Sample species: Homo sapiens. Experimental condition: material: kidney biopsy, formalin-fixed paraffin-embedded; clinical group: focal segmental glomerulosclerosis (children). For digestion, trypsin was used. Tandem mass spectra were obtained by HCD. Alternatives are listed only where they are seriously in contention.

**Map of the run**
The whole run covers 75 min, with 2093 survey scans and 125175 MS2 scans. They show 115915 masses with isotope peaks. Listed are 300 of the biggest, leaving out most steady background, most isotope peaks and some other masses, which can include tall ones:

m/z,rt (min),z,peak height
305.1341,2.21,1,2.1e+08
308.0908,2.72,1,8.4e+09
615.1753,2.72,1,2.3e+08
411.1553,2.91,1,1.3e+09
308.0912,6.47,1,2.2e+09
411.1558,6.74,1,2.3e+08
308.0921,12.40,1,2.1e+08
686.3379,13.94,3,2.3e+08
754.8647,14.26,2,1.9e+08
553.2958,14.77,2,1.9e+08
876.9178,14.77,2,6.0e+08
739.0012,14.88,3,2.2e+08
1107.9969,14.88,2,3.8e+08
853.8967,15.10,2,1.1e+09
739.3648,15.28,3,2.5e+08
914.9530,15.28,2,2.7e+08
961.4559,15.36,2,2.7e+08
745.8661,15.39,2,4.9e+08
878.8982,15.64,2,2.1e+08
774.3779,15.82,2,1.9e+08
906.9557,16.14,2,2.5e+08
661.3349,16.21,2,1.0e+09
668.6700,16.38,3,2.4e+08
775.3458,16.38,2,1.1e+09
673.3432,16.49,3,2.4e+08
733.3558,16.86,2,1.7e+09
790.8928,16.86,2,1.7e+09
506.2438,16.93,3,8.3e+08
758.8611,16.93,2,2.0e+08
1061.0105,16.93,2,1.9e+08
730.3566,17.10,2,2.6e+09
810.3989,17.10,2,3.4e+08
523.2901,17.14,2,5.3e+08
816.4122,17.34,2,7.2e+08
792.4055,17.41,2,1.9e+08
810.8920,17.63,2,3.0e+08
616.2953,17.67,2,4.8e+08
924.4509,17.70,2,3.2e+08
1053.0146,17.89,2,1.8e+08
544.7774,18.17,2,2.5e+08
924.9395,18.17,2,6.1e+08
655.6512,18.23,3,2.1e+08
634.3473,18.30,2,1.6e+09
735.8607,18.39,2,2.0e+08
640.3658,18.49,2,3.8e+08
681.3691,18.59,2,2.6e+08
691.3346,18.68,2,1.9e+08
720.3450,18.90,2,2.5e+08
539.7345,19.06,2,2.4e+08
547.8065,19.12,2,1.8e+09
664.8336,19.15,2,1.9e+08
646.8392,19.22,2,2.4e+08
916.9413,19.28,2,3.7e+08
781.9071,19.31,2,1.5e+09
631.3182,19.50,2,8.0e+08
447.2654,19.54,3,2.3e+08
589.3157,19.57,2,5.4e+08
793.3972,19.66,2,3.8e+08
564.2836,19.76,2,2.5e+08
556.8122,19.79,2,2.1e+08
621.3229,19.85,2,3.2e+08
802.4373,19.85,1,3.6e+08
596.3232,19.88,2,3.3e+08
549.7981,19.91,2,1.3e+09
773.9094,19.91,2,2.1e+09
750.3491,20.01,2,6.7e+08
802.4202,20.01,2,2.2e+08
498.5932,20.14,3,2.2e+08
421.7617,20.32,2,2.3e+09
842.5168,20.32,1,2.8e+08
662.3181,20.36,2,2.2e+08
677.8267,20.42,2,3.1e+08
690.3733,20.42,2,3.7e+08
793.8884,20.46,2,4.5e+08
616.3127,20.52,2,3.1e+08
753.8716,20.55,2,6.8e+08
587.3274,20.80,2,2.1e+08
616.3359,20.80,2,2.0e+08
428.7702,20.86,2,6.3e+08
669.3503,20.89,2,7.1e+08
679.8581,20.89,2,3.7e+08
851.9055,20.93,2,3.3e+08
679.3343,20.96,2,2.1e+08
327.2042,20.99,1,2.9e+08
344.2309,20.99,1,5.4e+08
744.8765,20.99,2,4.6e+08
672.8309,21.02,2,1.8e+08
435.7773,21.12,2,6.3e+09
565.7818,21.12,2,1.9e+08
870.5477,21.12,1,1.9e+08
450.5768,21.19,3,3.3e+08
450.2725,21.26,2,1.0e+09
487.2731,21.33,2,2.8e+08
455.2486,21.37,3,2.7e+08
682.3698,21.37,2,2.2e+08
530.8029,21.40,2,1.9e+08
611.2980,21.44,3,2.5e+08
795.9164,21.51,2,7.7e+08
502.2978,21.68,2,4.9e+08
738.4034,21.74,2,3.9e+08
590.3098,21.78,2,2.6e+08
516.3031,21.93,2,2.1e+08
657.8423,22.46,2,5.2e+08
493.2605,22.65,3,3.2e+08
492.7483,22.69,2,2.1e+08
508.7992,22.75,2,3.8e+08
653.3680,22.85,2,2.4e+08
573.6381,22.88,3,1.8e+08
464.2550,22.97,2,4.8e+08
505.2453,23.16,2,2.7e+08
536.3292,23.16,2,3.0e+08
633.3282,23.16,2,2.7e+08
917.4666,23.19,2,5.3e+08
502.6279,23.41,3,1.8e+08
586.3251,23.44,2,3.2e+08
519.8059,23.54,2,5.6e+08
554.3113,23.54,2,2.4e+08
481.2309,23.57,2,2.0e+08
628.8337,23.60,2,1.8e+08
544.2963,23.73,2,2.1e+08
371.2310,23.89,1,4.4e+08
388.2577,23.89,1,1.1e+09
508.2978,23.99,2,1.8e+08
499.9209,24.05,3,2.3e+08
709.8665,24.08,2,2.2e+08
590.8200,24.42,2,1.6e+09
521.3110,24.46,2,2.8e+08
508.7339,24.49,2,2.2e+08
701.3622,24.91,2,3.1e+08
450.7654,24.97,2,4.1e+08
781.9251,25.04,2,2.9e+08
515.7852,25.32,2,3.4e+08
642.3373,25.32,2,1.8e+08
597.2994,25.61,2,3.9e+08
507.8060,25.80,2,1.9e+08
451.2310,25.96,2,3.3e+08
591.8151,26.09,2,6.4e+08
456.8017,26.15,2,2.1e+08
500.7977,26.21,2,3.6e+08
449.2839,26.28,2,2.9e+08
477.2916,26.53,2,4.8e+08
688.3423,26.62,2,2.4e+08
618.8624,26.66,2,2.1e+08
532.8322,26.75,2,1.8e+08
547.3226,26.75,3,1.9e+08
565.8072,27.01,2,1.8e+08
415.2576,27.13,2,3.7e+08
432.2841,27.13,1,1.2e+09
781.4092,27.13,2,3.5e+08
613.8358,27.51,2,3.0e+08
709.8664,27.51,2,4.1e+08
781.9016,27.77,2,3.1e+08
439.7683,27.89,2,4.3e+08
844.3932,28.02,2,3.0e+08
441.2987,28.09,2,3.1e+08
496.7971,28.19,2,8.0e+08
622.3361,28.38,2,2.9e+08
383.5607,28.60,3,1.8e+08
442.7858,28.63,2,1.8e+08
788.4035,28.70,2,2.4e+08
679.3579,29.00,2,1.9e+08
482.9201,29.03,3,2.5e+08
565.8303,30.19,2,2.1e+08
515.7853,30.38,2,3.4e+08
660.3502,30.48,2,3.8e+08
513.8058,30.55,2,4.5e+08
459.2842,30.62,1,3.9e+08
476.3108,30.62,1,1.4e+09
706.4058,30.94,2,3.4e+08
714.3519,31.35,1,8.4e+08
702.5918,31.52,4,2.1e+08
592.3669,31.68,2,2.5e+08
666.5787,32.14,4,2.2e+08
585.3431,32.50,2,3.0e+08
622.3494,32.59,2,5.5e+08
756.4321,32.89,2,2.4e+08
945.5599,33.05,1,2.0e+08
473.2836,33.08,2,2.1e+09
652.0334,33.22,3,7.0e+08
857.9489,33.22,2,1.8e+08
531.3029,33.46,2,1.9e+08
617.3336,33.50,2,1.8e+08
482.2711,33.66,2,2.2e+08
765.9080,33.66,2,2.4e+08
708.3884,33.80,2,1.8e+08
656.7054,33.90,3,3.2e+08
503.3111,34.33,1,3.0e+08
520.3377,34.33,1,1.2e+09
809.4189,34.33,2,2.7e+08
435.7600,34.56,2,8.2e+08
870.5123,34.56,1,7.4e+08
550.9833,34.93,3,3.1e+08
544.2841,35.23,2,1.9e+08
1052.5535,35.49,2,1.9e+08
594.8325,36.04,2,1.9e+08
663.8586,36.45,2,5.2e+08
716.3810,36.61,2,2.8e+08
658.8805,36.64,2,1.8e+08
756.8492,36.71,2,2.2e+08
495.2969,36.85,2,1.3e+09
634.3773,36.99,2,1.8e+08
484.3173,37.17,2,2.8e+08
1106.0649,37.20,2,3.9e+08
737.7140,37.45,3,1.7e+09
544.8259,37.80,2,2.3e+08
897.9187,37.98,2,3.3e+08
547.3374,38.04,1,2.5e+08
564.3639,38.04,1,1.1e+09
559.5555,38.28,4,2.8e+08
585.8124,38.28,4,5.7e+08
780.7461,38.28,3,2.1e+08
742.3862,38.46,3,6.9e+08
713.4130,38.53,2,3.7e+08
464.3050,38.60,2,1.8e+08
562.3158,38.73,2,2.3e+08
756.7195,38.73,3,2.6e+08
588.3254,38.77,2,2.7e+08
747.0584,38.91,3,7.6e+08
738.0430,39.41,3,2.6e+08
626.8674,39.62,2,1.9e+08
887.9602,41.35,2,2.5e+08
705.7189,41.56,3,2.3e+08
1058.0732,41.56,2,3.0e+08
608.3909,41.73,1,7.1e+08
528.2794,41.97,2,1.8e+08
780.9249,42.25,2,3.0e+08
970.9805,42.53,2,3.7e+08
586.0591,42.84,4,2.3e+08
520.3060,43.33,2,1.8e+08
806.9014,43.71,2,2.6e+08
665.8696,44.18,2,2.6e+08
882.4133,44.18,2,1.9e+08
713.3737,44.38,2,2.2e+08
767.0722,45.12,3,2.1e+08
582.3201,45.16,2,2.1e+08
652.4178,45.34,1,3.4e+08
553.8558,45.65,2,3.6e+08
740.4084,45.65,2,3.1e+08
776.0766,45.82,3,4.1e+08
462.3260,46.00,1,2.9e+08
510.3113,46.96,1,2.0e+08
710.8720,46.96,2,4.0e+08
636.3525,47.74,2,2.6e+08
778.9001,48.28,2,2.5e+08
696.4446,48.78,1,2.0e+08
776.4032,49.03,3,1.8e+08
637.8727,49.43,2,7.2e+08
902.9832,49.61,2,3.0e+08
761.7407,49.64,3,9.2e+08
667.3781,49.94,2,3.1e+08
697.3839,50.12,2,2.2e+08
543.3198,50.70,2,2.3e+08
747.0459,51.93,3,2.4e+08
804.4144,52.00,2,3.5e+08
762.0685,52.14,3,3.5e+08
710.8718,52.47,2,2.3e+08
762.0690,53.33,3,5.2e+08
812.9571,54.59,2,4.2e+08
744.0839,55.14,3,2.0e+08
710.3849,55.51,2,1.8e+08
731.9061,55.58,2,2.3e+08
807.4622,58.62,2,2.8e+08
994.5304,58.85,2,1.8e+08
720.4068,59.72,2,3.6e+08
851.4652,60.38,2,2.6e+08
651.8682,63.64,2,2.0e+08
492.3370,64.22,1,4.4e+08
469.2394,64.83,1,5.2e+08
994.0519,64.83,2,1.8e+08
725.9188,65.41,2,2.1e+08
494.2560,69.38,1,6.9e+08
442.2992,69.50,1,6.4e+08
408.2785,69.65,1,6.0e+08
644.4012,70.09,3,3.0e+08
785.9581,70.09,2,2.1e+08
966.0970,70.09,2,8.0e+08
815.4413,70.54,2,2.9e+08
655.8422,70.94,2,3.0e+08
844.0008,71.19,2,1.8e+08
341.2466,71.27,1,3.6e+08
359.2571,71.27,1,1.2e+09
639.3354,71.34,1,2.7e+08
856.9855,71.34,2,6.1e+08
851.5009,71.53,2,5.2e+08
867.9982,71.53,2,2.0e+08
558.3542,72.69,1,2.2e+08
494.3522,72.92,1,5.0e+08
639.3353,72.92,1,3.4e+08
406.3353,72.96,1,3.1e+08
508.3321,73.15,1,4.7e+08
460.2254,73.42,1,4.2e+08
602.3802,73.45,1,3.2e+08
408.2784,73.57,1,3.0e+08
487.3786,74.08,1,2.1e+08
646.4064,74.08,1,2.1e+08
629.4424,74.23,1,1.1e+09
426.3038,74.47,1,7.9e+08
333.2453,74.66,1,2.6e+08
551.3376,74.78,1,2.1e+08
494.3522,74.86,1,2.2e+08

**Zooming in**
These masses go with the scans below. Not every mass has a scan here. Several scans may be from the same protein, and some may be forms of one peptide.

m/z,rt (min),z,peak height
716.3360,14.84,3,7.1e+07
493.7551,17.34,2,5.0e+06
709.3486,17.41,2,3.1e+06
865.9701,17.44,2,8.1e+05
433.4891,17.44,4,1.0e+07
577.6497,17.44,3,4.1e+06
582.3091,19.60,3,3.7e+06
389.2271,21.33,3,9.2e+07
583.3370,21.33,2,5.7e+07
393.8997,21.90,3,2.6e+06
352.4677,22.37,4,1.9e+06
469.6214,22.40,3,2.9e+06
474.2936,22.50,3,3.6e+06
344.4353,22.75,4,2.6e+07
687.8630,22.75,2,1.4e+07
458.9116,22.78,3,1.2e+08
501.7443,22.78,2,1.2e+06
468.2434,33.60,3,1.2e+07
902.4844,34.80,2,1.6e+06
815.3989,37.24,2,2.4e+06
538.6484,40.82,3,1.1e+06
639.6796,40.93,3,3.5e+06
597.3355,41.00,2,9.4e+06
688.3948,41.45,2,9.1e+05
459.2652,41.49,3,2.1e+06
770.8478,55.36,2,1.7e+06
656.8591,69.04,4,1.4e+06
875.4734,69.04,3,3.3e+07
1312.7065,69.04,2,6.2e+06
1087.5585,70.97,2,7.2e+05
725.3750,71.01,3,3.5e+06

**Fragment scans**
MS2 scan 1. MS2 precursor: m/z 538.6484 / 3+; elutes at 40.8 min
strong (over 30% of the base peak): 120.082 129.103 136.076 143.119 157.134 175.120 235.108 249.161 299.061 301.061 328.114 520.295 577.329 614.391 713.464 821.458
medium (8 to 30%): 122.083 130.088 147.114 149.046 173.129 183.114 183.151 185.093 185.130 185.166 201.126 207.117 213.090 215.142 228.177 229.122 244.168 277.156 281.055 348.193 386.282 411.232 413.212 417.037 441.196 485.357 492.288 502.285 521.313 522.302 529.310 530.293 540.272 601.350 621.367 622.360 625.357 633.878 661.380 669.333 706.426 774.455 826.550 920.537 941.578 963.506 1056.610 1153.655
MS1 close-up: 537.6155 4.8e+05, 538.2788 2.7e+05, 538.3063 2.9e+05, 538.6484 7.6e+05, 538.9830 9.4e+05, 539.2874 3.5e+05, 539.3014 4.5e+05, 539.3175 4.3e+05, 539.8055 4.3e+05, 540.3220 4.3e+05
Best match: IYALPDDLVEVK[+14.0157]PK 90%
Source protein: Plastin-1 (PLS1, Q14651)
Peak annotations:
147.114: y1
244.168: y2
386.282: y3
485.357: y4
614.391: y5
713.464: y6
826.550: y7
941.578: y8
1056.610: y9
1153.655: y10
577.329: y10++
633.878: y11++
277.156: b2
348.193: b3
129.103: y1-H2O
130.088: y1-NH3
185.130: y3-NH3++
520.295: y9-NH3++
625.357: y11-NH3++
249.161: a2
328.114: internal PDD
540.272: internal PDDLV
136.076: immonium Y

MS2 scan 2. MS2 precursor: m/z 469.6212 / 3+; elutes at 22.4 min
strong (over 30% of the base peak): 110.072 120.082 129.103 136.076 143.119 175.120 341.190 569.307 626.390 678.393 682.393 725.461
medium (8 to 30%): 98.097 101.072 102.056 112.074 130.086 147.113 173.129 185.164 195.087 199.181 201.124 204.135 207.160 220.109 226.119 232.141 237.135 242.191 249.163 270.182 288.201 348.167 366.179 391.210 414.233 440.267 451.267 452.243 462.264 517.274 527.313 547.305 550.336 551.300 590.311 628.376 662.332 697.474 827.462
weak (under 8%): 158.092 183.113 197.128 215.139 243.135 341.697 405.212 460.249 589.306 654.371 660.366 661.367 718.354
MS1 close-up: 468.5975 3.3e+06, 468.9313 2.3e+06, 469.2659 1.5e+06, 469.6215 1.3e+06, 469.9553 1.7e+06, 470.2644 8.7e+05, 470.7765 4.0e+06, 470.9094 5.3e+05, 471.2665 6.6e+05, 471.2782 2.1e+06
Best match: VK[+14.0157]VLGDVIEVHGK 80%; else VKVLGD[+14.0157]VIEVHGK 5%
Source protein: Alpha-crystallin B chain (CRYAB, P02511)
Peak annotations (best match):
147.113: y1
204.135: y2
341.190: y3
440.267: y4
569.307: y5
682.393: y6
341.697: y6++
242.191: b2
626.390: b6
725.461: b7
129.103: y1-H2O
130.086: y1-NH3
551.300: y5-H2O
270.182: internal VLG
348.167: internal EVH-H2O
366.179: internal EVH
102.056: immonium E
110.072: immonium H

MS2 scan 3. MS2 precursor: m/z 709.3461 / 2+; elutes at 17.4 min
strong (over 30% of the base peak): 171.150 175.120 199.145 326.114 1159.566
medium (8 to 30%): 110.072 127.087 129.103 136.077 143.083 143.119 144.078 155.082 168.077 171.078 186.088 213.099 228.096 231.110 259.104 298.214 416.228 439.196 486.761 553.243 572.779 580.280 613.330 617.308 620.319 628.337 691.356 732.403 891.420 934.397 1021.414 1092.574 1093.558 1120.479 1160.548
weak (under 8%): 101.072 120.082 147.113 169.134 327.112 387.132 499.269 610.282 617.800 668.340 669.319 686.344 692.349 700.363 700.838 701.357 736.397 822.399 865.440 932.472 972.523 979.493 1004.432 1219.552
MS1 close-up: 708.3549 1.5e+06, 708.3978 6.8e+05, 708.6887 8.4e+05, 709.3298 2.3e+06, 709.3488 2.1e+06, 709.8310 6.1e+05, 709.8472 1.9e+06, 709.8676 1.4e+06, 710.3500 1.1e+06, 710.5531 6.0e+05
Best match: VVVVSHDENLC[+47.9847]R 90%
Source protein: Lysophospholipase D GDPD3 (GDPD3, Q7L5L3)
Peak annotations:
175.120: y1
326.114: y2
439.196: y3
553.243: y4
1021.414: y8
1120.479: y9
1219.552: y10
610.282: y10++
199.145: b2
298.214: b3
736.397: b7
865.440: b8
979.493: b9
1092.574: b10
171.150: a2
700.838: parent-NH3++
110.072: immonium H

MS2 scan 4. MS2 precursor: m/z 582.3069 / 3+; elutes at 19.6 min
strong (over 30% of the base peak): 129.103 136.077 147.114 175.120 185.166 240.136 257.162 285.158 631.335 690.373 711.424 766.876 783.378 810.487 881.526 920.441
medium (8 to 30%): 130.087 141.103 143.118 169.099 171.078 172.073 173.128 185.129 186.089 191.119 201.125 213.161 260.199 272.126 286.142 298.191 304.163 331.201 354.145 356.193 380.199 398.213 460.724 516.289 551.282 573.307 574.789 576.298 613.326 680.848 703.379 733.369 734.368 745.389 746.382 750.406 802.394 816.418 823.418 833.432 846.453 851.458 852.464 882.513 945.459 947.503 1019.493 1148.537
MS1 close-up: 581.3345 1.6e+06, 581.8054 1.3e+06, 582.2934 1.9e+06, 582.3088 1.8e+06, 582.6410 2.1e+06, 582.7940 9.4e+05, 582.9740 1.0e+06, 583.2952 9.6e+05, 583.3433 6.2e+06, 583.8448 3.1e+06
Best match: VLGDVIEVHGK[+27.9949]HEER 80%
Source protein: Alpha-crystallin B chain (CRYAB, P02511), if the peptide is right
Peak annotations:
175.120: y1
304.163: y2
783.378: y6
920.441: y7
460.724: y7++
1019.493: y8
1148.537: y9
680.848: y11++
766.876: y13++
823.418: y14++
213.161: b2
185.166: a2
576.298: parent-H2O+++
272.126: internal GDV
286.142: internal LGD

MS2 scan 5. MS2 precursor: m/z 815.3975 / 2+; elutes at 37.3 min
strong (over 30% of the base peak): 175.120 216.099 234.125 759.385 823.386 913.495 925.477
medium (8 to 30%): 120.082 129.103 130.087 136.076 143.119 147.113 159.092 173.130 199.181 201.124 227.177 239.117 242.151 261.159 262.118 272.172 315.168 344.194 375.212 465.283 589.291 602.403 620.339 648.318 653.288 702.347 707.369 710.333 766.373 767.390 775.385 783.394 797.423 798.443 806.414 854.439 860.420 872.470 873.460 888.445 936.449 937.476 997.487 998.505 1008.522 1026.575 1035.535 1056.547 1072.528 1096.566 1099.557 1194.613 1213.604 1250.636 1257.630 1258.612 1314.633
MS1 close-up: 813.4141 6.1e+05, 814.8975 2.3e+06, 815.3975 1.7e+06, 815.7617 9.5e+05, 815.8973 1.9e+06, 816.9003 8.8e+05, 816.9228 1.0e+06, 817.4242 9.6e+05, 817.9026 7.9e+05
Best match: AGSGVWM[+15.9949]AFSSGTSIR 99%
Source protein: Rho guanine nucleotide exchange factor 10-like protein (ARHGEF10L, Q9HCE6)
Peak annotations:
175.120: y1
620.339: y6
707.369: y7
854.439: y8
925.477: y9
216.099: b3
783.394: parent-CH4SO++
120.082: immonium F
159.092: immonium W

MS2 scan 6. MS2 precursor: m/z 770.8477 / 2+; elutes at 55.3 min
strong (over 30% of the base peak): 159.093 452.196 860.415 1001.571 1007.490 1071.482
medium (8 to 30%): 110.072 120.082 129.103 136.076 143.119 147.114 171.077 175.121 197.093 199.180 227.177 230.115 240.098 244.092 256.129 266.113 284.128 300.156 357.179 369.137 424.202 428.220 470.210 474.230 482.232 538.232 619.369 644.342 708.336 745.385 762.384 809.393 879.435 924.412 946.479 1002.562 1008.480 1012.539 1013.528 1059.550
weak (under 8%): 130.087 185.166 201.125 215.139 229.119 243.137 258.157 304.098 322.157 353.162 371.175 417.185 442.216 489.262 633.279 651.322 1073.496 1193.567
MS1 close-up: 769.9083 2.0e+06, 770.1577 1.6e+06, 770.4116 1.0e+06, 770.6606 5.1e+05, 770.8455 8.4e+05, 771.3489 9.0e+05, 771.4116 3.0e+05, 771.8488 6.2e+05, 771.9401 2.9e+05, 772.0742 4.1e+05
Best match: [+27.9949]-APSWFDTGLSEM[+15.9949]R 85%
Source protein: Alpha-crystallin B chain (CRYAB, P02511)
Peak annotations:
175.121: y1
322.157: y2
538.232: y4
651.322: y5
708.336: y6
809.393: y7
924.412: y8
1071.482: y9
197.093: b2
284.128: b3
470.210: b4
258.157: y2-CH4SO
644.342: y6-CH4SO
745.385: y7-CH4SO
860.415: y8-CH4SO
1007.490: y9-CH4SO
1193.567: y10-CH4SO
266.113: b3-H2O
452.196: b4-H2O
256.129: a3
353.162: internal PSW-H2O
371.175: internal PSW
120.082: immonium F
159.093: immonium W

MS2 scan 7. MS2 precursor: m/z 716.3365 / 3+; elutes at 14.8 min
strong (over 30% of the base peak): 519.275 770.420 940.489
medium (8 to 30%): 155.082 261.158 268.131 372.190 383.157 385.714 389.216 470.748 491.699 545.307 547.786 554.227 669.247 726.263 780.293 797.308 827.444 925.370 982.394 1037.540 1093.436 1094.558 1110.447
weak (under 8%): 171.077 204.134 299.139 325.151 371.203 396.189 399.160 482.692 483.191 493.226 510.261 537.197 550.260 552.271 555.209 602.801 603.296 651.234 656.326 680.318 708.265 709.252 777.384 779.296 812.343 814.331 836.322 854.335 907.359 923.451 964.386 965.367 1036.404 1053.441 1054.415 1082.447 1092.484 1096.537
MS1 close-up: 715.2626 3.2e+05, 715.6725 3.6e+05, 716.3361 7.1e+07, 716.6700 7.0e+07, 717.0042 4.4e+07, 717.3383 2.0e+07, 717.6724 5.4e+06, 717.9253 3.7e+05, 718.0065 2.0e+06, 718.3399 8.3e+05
Best match: unassigned

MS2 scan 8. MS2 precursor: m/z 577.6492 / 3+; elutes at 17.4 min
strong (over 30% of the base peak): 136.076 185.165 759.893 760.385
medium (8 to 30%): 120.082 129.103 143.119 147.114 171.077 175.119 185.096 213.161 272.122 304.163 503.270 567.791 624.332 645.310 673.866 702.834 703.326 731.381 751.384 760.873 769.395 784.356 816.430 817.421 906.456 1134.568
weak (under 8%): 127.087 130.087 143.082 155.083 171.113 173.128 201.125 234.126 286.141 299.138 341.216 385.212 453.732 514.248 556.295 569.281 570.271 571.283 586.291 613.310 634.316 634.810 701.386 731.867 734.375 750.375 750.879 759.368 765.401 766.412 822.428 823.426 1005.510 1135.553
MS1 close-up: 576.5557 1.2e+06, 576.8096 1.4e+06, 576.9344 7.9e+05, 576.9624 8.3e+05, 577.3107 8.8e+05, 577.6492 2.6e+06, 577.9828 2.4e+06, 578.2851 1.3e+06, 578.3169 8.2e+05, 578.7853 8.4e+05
Best match: VLGDVIEVHGK[+14.0157]HEER 85%
Source protein: Alpha-crystallin B chain (CRYAB, P02511)
Peak annotations:
175.119: y1
304.163: y2
570.271: y4
769.395: y6
906.456: y7
453.732: y7++
1005.510: y8
503.270: y8++
1134.568: y9
567.791: y9++
624.332: y10++
673.866: y11++
731.381: y12++
759.893: y13++
816.430: y14++
213.161: b2
385.212: b4
751.384: y6-H2O
750.879: y13-H2O++
185.165: a2
143.119: internal LG-CO
171.113: internal LG
286.141: internal LGD

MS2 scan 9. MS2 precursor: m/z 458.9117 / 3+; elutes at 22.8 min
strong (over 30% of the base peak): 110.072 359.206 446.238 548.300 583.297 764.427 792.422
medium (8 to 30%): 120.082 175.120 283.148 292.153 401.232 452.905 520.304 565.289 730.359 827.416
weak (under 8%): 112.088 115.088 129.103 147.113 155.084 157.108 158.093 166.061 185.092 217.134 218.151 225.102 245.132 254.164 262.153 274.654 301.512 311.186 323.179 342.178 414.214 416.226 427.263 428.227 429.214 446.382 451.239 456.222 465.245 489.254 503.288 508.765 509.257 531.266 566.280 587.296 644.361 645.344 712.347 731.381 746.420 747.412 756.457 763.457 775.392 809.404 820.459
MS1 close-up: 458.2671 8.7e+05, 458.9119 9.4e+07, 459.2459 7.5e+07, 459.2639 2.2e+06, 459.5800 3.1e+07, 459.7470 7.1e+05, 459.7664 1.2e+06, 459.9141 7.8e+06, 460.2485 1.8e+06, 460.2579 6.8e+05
Best match: RPFFPFHSPSR 99%
Source protein: Alpha-crystallin B chain (CRYAB, P02511)
Peak annotations:
175.120: y1
262.153: y2
359.206: y3
446.238: y4
583.297: y5
292.153: y5++
730.359: y6
827.416: y7
414.214: y7++
254.164: b2
401.232: b3
548.300: b4
274.654: b4++
323.179: b5++
792.422: b6
465.245: b7++
508.765: b8++
157.108: y1-H2O
158.093: y1-NH3
342.178: y3-NH3
428.227: y4-H2O
429.214: y4-NH3
565.289: y5-H2O
283.148: y5-H2O++
809.404: y7-H2O
775.392: b6-NH3
520.304: a4
764.427: a6
452.905: parent-H2O+++
185.092: internal SP
217.134: internal PF-CO
225.102: internal HS
245.132: internal PF
489.254: internal PFFP
110.072: immonium H
112.088: immonium R-NH3
120.082: immonium F

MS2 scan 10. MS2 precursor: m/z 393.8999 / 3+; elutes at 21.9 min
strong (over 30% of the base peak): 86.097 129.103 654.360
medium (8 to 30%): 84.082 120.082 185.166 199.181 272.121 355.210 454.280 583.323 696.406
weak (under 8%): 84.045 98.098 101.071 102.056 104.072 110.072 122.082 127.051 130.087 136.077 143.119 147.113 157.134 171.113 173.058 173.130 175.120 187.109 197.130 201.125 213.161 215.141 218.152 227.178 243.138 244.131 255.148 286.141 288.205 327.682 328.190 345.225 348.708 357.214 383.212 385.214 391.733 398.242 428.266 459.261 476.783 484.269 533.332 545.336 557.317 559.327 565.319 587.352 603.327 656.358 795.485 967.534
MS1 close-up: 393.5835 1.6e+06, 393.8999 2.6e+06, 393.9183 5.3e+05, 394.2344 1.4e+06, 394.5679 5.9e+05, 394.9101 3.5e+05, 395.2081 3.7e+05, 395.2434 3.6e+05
Best match: none found

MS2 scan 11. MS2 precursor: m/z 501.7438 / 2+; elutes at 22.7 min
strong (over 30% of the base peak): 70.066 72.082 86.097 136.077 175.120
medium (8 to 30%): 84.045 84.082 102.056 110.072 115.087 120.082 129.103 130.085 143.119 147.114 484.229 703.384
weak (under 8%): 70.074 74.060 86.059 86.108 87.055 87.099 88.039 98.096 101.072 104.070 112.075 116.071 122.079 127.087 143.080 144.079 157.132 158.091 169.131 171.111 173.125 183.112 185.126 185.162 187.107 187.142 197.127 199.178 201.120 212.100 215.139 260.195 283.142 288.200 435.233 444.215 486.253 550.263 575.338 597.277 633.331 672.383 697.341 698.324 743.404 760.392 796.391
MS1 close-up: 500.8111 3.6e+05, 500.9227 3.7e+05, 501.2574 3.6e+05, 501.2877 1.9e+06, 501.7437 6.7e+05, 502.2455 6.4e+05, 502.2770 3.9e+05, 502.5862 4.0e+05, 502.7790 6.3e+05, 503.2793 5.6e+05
Best match: AAYFDM[+15.9949]IR 99%
Source protein: Receptor-type tyrosine-protein phosphatase kappa (PTPRK, Q15262)
Peak annotations:
175.120: y1
288.200: y2
435.233: y3
550.263: y4
697.341: y5
143.080: b2
158.091: y1-NH3
633.331: y5-CH4SO
796.391: y6-CH4SO
115.087: a2
86.097: immonium L/I
88.039: immonium D
120.082: immonium F
136.077: immonium Y
87.099: immonium L/I M+1

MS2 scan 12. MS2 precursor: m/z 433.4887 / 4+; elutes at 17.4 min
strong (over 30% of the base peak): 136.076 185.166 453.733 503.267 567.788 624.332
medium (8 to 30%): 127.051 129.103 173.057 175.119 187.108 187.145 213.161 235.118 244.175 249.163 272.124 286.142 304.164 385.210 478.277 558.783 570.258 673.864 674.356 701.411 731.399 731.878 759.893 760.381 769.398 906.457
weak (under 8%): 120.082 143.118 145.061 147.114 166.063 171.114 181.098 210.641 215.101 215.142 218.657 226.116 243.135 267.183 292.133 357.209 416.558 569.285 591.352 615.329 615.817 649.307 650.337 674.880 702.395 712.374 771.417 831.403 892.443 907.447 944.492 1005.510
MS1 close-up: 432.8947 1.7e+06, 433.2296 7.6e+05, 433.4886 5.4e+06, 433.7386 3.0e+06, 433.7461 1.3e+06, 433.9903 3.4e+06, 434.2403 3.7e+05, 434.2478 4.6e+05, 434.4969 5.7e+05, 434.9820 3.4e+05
Same neutral mass as scan 8, in a different charge state and at about the same time. Recurring here: scan 8's y6, y7, y7++, y8++, y9++, y10++, y11++ and y13++.
Best match: VLGDVIEVHGK[+14.0157]HEER 90%
Source protein: Alpha-crystallin B chain (CRYAB, P02511)
Peak annotations:
175.119: y1
304.164: y2
712.374: y5
769.398: y6
906.457: y7
453.733: y7++
503.267: y8++
567.788: y9++
624.332: y10++
416.558: y10+++
673.864: y11++
759.893: y13++
213.161: b2
385.210: b4
558.783: y9-H2O++
615.329: y10-H2O++
615.817: y10-NH3++
185.166: a2
143.118: internal LG-CO
145.061: internal GD-CO
171.114: internal LG
173.057: internal GD
215.142: internal IE-CO
243.135: internal IE
272.124: internal GDV
286.142: internal LGD

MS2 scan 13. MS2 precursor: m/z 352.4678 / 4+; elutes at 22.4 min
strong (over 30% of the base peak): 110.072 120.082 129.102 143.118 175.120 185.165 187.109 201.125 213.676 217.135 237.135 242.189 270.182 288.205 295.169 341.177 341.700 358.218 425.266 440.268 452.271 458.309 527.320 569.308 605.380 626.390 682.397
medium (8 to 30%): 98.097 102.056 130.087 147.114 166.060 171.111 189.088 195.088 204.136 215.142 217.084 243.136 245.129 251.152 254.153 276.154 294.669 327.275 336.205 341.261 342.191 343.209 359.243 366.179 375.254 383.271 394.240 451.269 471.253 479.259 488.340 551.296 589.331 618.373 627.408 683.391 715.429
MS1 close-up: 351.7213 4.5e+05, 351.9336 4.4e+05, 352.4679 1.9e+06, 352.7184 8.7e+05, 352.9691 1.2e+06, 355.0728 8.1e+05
Best match: VK[+14.0157]VLGDVIEVHGK 85%
Source protein: Alpha-crystallin B chain (CRYAB, P02511)
Peak annotations:
147.114: y1
204.136: y2
440.268: y4
569.308: y5
682.397: y6
341.700: y6++
242.189: b2
341.261: b3
626.390: b6
129.102: y1-H2O
130.087: y1-NH3
187.109: y2-NH3
551.296: y5-H2O
276.154: y5-H2O++
270.182: internal VLG
366.179: internal EVH
102.056: immonium E
110.072: immonium H

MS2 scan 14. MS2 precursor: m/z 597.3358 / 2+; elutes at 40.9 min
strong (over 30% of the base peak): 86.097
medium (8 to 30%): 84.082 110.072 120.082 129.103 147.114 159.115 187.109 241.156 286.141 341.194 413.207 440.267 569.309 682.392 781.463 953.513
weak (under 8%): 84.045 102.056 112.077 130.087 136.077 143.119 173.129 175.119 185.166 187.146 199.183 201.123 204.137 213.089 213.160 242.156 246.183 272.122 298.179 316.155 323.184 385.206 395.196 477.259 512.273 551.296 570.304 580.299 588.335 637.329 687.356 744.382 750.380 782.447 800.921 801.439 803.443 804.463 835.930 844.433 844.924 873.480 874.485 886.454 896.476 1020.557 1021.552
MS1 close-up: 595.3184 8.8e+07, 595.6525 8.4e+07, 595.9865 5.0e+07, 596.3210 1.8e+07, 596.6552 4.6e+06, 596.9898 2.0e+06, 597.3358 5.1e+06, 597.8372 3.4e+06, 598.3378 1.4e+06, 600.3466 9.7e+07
Compared with scan 13, this peptide measures about 213.19 Da lighter. Shared peaks include scan 13's y1, y2, y4, y5 and y6. Moved by the same mass: scan 13's b6 to 413.207 (b4 here).
Best match: [+27.9949]-VLGDVIEVHGK 85%
Source protein: Alpha-crystallin B chain (CRYAB, P02511)
Peak annotations:
147.114: y1
204.137: y2
341.194: y3
440.267: y4
569.309: y5
682.392: y6
781.463: y7
896.476: y8
953.513: y9
477.259: y9++
241.156: b2
298.179: b3
413.207: b4
512.273: b5
129.103: y1-H2O
130.087: y1-NH3
187.109: y2-NH3
323.184: y3-H2O
551.296: y5-H2O
395.196: b4-H2O
213.160: a2
588.335: parent-H2O++
286.141: internal LGD
84.045: immonium E-H2O
84.082: immonium K-NH3
86.097: immonium L/I
102.056: immonium E
110.072: immonium H

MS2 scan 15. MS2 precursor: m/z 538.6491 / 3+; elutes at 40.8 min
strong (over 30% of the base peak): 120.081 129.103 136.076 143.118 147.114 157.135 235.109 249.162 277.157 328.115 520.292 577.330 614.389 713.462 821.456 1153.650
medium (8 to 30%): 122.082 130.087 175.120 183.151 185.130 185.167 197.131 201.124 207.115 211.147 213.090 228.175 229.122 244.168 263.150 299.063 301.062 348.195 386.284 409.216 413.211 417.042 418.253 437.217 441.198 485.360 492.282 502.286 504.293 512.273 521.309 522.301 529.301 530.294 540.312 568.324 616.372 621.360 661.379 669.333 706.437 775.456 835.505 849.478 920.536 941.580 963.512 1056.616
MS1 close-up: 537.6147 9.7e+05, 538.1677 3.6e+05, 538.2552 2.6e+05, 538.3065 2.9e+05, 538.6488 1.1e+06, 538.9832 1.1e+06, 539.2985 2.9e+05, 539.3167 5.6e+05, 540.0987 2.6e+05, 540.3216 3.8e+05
Same precursor as scan 1 and at about the same time. The peaks in common include that scan's y2, y3, y5, y6, y8, y9, y10 and y10++.
Best match: IYALPDDLVEVK[+14.0157]PK 85%
Source protein: Plastin-1 (PLS1, Q14651)
Peak annotations:
147.114: y1
244.168: y2
386.284: y3
614.389: y5
713.462: y6
941.580: y8
1056.616: y9
1153.650: y10
577.330: y10++
277.157: b2
348.195: b3
129.103: y1-H2O
130.087: y1-NH3
185.130: y3-NH3++
520.292: y9-NH3++
568.324: y10-H2O++
249.162: a2
328.115: internal PDD
136.076: immonium Y

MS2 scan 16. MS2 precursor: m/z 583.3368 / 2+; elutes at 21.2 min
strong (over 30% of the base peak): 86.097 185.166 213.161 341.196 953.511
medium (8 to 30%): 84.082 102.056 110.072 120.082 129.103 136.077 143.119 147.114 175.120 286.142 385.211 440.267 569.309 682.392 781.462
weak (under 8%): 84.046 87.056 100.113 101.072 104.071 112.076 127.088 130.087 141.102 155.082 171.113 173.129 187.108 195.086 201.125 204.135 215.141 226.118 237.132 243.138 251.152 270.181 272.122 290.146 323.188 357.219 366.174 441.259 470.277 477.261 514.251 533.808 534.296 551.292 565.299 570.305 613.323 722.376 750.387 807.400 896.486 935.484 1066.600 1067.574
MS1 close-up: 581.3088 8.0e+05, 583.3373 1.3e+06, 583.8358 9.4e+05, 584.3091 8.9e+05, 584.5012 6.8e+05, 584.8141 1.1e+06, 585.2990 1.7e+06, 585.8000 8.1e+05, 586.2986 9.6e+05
Against scan 14, the neutral mass is about 28.00 Da lighter. Shared peaks include that scan's y3, y4, y5, y6, y7, y8, y9 and y9++. Shifted by that mass: that scan's b2 to 213.161, b3 to 270.181, b4 to 385.211.
Best match: VLGDVIEVHGK 99%
Source protein: Alpha-crystallin B chain (CRYAB, P02511)
Peak annotations:
147.114: y1
204.135: y2
341.196: y3
440.267: y4
569.309: y5
682.392: y6
781.462: y7
896.486: y8
953.511: y9
477.261: y9++
1066.600: y10
533.808: y10++
213.161: b2
270.181: b3
385.211: b4
129.103: y1-H2O
130.087: y1-NH3
187.108: y2-NH3
323.188: y3-H2O
551.292: y5-H2O
185.166: a2
357.219: a4
143.119: internal LG-CO
171.113: internal LG
286.142: internal LGD
84.046: immonium E-H2O
84.082: immonium K-NH3
86.097: immonium L/I
102.056: immonium E
110.072: immonium H

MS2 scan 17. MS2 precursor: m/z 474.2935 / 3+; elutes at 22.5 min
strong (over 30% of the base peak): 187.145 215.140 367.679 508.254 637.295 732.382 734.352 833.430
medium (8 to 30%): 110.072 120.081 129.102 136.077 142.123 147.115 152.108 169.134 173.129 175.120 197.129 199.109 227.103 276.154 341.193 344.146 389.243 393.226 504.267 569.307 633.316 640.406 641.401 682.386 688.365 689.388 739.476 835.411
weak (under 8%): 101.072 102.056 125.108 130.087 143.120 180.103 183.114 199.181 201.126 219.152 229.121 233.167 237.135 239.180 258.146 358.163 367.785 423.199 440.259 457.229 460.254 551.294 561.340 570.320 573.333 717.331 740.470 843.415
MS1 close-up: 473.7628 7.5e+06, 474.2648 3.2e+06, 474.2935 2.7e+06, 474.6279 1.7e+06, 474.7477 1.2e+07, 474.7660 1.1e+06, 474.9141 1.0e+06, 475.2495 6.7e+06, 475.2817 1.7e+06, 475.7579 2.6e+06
Best match: no peptide assigned

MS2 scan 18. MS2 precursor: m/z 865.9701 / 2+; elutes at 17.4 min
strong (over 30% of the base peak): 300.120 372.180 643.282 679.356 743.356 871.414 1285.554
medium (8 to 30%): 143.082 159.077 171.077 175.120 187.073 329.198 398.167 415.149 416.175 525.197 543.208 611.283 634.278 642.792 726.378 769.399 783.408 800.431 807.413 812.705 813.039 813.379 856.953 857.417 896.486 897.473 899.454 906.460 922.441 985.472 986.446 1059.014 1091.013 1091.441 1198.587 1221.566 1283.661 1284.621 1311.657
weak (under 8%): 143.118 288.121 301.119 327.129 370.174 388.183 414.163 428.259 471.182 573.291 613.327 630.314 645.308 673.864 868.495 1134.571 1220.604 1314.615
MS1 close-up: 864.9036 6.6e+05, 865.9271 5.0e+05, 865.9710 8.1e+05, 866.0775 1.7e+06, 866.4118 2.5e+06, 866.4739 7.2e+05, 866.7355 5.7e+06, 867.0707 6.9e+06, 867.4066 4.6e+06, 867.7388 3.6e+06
Best match: VLGDVIEVHGK[+14.0157]HEER 25%; else VLGDVIEVHGKHE[+14.0157]ER 5%; else VLGDVIEVHGKHEE[+14.0157]R 5%
Source protein: Alpha-crystallin B chain (CRYAB, P02511), if the peptide is right
Peak annotations (best match):
175.120: y1
769.399: y6
906.460: y7
1134.571: y9
673.864: y11++
416.175: y3-NH3

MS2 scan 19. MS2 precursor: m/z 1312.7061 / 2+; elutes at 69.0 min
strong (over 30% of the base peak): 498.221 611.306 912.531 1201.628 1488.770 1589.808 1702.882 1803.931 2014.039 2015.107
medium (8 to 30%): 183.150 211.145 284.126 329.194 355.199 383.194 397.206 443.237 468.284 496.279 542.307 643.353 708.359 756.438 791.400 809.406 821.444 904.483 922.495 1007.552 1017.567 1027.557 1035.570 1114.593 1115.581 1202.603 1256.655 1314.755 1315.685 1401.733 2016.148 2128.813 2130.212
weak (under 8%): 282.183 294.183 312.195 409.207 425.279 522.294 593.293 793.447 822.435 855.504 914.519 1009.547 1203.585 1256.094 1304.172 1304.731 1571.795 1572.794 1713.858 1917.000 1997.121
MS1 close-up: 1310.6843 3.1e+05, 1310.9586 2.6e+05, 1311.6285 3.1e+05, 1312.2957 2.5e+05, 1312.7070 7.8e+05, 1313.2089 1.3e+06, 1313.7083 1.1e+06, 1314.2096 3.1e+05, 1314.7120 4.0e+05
Best match: IPADVDPLTITSSLSSDGVLTVNGPR 99%
Source protein: Alpha-crystallin B chain (CRYAB, P02511)
Peak annotations:
329.194: y3
443.237: y4
542.307: y5
643.353: y6
756.438: y7
855.504: y8
912.531: y9
1027.557: y10
1114.593: y11
1201.628: y12
1401.733: y14
1488.770: y15
1589.808: y16
1803.931: y18
1007.552: y20++
211.145: b2
282.183: b3
397.206: b4
496.279: b5
611.306: b6
708.359: b7
821.444: b8
922.495: b9
1035.570: b10
1009.547: y10-H2O
1571.795: y16-H2O
1572.794: y16-NH3
593.293: b6-H2O
904.483: b9-H2O
1017.567: b10-H2O
183.150: a2
468.284: a5
793.447: a8
1304.172: parent-NH3++
284.126: internal PAD
294.183: internal PLT-H2O
312.195: internal PLT
383.194: internal PADV
425.279: internal PLTI
498.221: internal PADVD

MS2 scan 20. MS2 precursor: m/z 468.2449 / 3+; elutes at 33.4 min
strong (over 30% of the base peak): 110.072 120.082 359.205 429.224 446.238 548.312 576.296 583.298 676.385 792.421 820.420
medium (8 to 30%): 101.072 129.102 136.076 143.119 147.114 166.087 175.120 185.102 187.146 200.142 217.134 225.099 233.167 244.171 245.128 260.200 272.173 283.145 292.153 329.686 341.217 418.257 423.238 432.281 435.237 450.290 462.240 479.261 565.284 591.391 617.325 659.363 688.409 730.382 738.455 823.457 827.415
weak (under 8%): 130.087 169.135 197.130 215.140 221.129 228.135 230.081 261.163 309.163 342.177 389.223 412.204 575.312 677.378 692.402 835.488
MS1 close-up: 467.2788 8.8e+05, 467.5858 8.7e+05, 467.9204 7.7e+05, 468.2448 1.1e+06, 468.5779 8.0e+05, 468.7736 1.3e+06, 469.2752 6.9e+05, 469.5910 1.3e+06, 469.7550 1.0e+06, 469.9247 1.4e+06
Relative to scan 9, this peptide measures about 28.00 Da heavier. Recurring here: that scan's y1, y3, y4, y5, y5++ and y7. Shifted by that mass: scan 9's b3 to 429.224, b4 to 576.296, b6 to 820.420.
Best match: [+27.9949]-RPFFPFHSPSR 80%
Source protein: Alpha-crystallin B chain (CRYAB, P02511), if the peptide is right
Peak annotations:
175.120: y1
359.205: y3
446.238: y4
583.298: y5
292.153: y5++
827.415: y7
185.102: b1
429.224: b3
576.296: b4
820.420: b6
245.128: y2-NH3
342.177: y3-NH3
565.284: y5-H2O
283.145: y5-H2O++
412.204: b3-NH3
792.421: a6
462.240: parent-H2O+++
225.099: internal HS
110.072: immonium H
120.082: immonium F

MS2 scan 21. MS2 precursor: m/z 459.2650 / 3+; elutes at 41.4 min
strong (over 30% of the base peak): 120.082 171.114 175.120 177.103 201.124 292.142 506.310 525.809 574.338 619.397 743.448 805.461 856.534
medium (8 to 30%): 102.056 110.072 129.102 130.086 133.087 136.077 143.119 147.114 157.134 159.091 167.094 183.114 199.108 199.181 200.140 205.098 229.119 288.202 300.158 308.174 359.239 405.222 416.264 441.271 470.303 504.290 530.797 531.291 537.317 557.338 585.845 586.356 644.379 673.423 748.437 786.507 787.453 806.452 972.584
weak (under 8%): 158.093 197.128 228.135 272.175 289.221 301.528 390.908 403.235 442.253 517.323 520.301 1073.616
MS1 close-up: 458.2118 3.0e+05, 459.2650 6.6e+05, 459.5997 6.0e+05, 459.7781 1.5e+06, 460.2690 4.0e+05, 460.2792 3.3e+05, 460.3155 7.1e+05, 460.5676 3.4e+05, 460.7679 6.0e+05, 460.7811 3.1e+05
Best match: LGHARGRGPDALR 85%
Source protein: Isoform 3 of All-trans retinoic acid-induced differentiation factor (ATRAID, Q6UW56-3)
Peak annotations:
175.120: y1
288.202: y2
359.239: y3
171.114: b2
308.174: b3
748.437: b7
805.461: b8
403.235: b8++
158.093: y1-NH3
525.809: y10-H2O++
787.453: b8-H2O
143.119: a2
300.158: internal DAL
441.271: internal ARGR
110.072: immonium H

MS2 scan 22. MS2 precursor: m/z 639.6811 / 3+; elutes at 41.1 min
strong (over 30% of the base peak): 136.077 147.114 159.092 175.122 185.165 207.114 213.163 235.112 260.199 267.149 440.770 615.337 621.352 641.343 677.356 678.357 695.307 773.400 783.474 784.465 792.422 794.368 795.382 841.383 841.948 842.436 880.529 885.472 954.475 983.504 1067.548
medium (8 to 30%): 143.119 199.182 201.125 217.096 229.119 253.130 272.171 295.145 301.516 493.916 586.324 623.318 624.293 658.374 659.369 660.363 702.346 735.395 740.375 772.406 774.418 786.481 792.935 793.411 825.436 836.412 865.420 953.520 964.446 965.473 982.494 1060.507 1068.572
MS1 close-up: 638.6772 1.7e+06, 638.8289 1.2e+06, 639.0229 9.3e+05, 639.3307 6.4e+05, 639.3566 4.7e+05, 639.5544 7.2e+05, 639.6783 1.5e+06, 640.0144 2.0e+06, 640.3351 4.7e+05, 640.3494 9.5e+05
Best match: FSVNLDVK[+28.0313]HFSPEELK 80%
Source protein: Alpha-crystallin B chain (CRYAB, P02511), if the peptide is right
Peak annotations:
147.114: y1
260.199: y2
615.337: y5
621.352: y10++
735.395: y12++
792.422: y13++
841.948: y14++
885.472: y15++
235.112: b2
1068.572: b9
217.096: b2-H2O
207.114: a2

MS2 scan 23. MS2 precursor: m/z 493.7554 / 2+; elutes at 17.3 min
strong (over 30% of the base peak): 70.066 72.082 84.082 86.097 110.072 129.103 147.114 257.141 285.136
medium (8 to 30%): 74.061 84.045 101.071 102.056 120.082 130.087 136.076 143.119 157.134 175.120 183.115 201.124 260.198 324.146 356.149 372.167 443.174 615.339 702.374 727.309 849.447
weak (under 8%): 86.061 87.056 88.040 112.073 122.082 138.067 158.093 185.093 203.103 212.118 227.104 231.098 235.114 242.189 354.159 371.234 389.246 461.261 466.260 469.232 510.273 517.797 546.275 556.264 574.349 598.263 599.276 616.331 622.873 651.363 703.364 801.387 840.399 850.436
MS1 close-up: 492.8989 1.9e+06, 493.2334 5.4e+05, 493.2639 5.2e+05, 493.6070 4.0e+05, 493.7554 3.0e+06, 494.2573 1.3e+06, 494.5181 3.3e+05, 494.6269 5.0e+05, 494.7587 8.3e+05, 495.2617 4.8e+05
Best match: HFSPEELK 99%
Source protein: Alpha-crystallin B chain (CRYAB, P02511)
Peak annotations:
147.114: y1
260.198: y2
389.246: y3
615.339: y5
702.374: y6
849.447: y7
285.136: b2
372.167: b3
235.114: b4++
598.263: b5
727.309: b6
840.399: b7
129.103: y1-H2O
130.087: y1-NH3
242.189: y2-H2O
371.234: y3-H2O
354.159: b3-H2O
257.141: a2
185.093: internal SP
227.104: internal PE
356.149: internal PEE
469.232: internal PEEL
70.066: immonium P
84.045: immonium E-H2O
84.082: immonium K-NH3
86.097: immonium L/I
102.056: immonium E
110.072: immonium H
120.082: immonium F

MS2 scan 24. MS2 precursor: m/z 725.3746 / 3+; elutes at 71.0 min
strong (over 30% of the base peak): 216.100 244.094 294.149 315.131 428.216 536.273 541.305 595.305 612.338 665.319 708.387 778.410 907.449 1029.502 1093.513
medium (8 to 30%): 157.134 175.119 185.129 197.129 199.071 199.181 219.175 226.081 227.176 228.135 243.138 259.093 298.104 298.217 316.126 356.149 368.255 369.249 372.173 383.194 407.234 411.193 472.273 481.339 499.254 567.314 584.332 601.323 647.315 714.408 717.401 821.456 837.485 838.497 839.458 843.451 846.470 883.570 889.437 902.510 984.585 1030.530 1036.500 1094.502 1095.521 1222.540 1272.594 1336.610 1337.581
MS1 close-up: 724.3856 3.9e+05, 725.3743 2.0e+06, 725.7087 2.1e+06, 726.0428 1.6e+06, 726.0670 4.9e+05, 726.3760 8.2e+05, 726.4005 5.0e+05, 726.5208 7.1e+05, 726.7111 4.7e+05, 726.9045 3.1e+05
Best match: NEALIALLNEGEELEELM[+15.9949]K 99%
Source protein: Plastin-1 (PLS1, Q14651)
Peak annotations:
294.149: y2
407.234: y3
536.273: y4
665.319: y5
778.410: y6
907.449: y7
1036.500: y8
1093.513: y9
1336.610: y11
1030.530: y18++
244.094: b2
315.131: b3
428.216: b4
541.305: b5
612.338: b6
838.497: b8
601.323: y5-CH4SO
647.315: y5-H2O
714.408: y6-CH4SO
843.451: y7-CH4SO
889.437: y7-H2O
1272.594: y11-CH4SO
226.081: b2-H2O
298.104: b3-NH3
411.193: b4-NH3
595.305: b6-NH3
708.387: b7-NH3
216.100: a2
157.134: internal AL-CO
185.129: internal AL
199.181: internal LI-CO
227.176: internal LI
228.135: internal LN
259.093: internal EE
369.249: internal ALIA

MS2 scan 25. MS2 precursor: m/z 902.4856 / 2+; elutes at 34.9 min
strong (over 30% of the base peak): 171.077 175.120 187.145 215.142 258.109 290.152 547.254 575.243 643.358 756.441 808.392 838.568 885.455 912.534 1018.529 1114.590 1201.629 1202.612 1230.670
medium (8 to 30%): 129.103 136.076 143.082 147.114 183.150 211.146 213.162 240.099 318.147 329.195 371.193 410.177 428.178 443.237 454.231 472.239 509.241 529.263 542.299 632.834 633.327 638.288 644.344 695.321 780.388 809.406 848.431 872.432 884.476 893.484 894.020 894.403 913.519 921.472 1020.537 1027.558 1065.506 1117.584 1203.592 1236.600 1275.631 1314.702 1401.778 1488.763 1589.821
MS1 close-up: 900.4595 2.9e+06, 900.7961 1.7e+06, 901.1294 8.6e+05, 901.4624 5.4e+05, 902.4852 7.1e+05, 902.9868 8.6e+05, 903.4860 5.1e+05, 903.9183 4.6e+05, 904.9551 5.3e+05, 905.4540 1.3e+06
Compared with scan 19, this peptide measures about 820.44 Da lighter. Recurring here: that scan's y6, y7, y9, y10, y11, y12, y15 and y16.
Best match: TITSSLSSDGVLTVNGPR 99%
Source protein: Alpha-crystallin B chain (CRYAB, P02511)
Peak annotations:
175.120: y1
329.195: y3
443.237: y4
542.299: y5
643.358: y6
756.441: y7
912.534: y9
1027.558: y10
1114.590: y11
1201.629: y12
1314.702: y13
1488.763: y15
1589.821: y16
215.142: b2
472.239: b5-H2O
187.145: a2
893.484: parent-H2O++

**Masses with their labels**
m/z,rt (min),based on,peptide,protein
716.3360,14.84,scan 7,unknown,-
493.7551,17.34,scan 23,HFSPEELK,CRYAB
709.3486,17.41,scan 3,VVVVSHDENLC[+47.9847]R,GDPD3
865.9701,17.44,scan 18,VLGDVIEVHGK[+14.0157]HEER (only a guess),"CRYAB, if the peptide is right"
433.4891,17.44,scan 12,VLGDVIEVHGK[+14.0157]HEER,CRYAB
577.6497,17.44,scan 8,VLGDVIEVHGK[+14.0157]HEER,CRYAB
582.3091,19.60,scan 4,VLGDVIEVHGK[+27.9949]HEER (uncertain),"CRYAB, if the peptide is right"
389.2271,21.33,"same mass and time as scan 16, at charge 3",VLGDVIEVHGK,CRYAB
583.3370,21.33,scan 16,VLGDVIEVHGK,CRYAB
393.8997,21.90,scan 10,unknown,-
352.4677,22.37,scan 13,VK[+14.0157]VLGDVIEVHGK,CRYAB
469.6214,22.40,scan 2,VK[+14.0157]VLGDVIEVHGK (site uncertain),CRYAB
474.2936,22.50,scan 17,unknown,-
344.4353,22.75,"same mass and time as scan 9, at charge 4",RPFFPFHSPSR,CRYAB
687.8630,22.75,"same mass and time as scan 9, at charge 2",RPFFPFHSPSR,CRYAB
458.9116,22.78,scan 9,RPFFPFHSPSR,CRYAB
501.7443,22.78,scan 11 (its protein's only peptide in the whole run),AAYFDM[+15.9949]IR,PTPRK (rests on one peptide)
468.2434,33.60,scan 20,[+27.9949]-RPFFPFHSPSR (uncertain),"CRYAB, if the peptide is right"
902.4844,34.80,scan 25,TITSSLSSDGVLTVNGPR,CRYAB
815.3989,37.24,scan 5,AGSGVWM[+15.9949]AFSSGTSIR,ARHGEF10L
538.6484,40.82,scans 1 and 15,IYALPDDLVEVK[+14.0157]PK,PLS1
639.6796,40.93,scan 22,FSVNLDVK[+28.0313]HFSPEELK (uncertain),"CRYAB, if the peptide is right"
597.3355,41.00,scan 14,[+27.9949]-VLGDVIEVHGK,CRYAB
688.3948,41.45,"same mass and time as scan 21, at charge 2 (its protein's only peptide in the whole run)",LGHARGRGPDALR,ATRAID (rests on one peptide)
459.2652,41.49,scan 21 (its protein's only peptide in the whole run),LGHARGRGPDALR,ATRAID (rests on one peptide)
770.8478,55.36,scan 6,[+27.9949]-APSWFDTGLSEM[+15.9949]R,CRYAB
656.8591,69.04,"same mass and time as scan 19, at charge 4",IPADVDPLTITSSLSSDGVLTVNGPR,CRYAB
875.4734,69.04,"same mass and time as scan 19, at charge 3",IPADVDPLTITSSLSSDGVLTVNGPR,CRYAB
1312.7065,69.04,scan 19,IPADVDPLTITSSLSSDGVLTVNGPR,CRYAB
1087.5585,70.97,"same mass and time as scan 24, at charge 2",NEALIALLNEGEELEELM[+15.9949]K,PLS1
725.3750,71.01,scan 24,NEALIALLNEGEELEELM[+15.9949]K,PLS1

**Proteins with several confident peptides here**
- Scans 1, 15 and 24: 2 peptides of Plastin-1 (PLS1, Q14651). These scans cover residues 247-265 and 598-611 of its 629 residues.
- Scans 2, 6, 8, 9, 12, 13, 14, 16, 19, 23 and 25: 8 peptides of Alpha-crystallin B chain (CRYAB, P02511). These scans cover residues 12-22, 57-69, 83-107 and 124-149 of its 175 residues. Scans 4, 18, 20 and 22 may belong here too.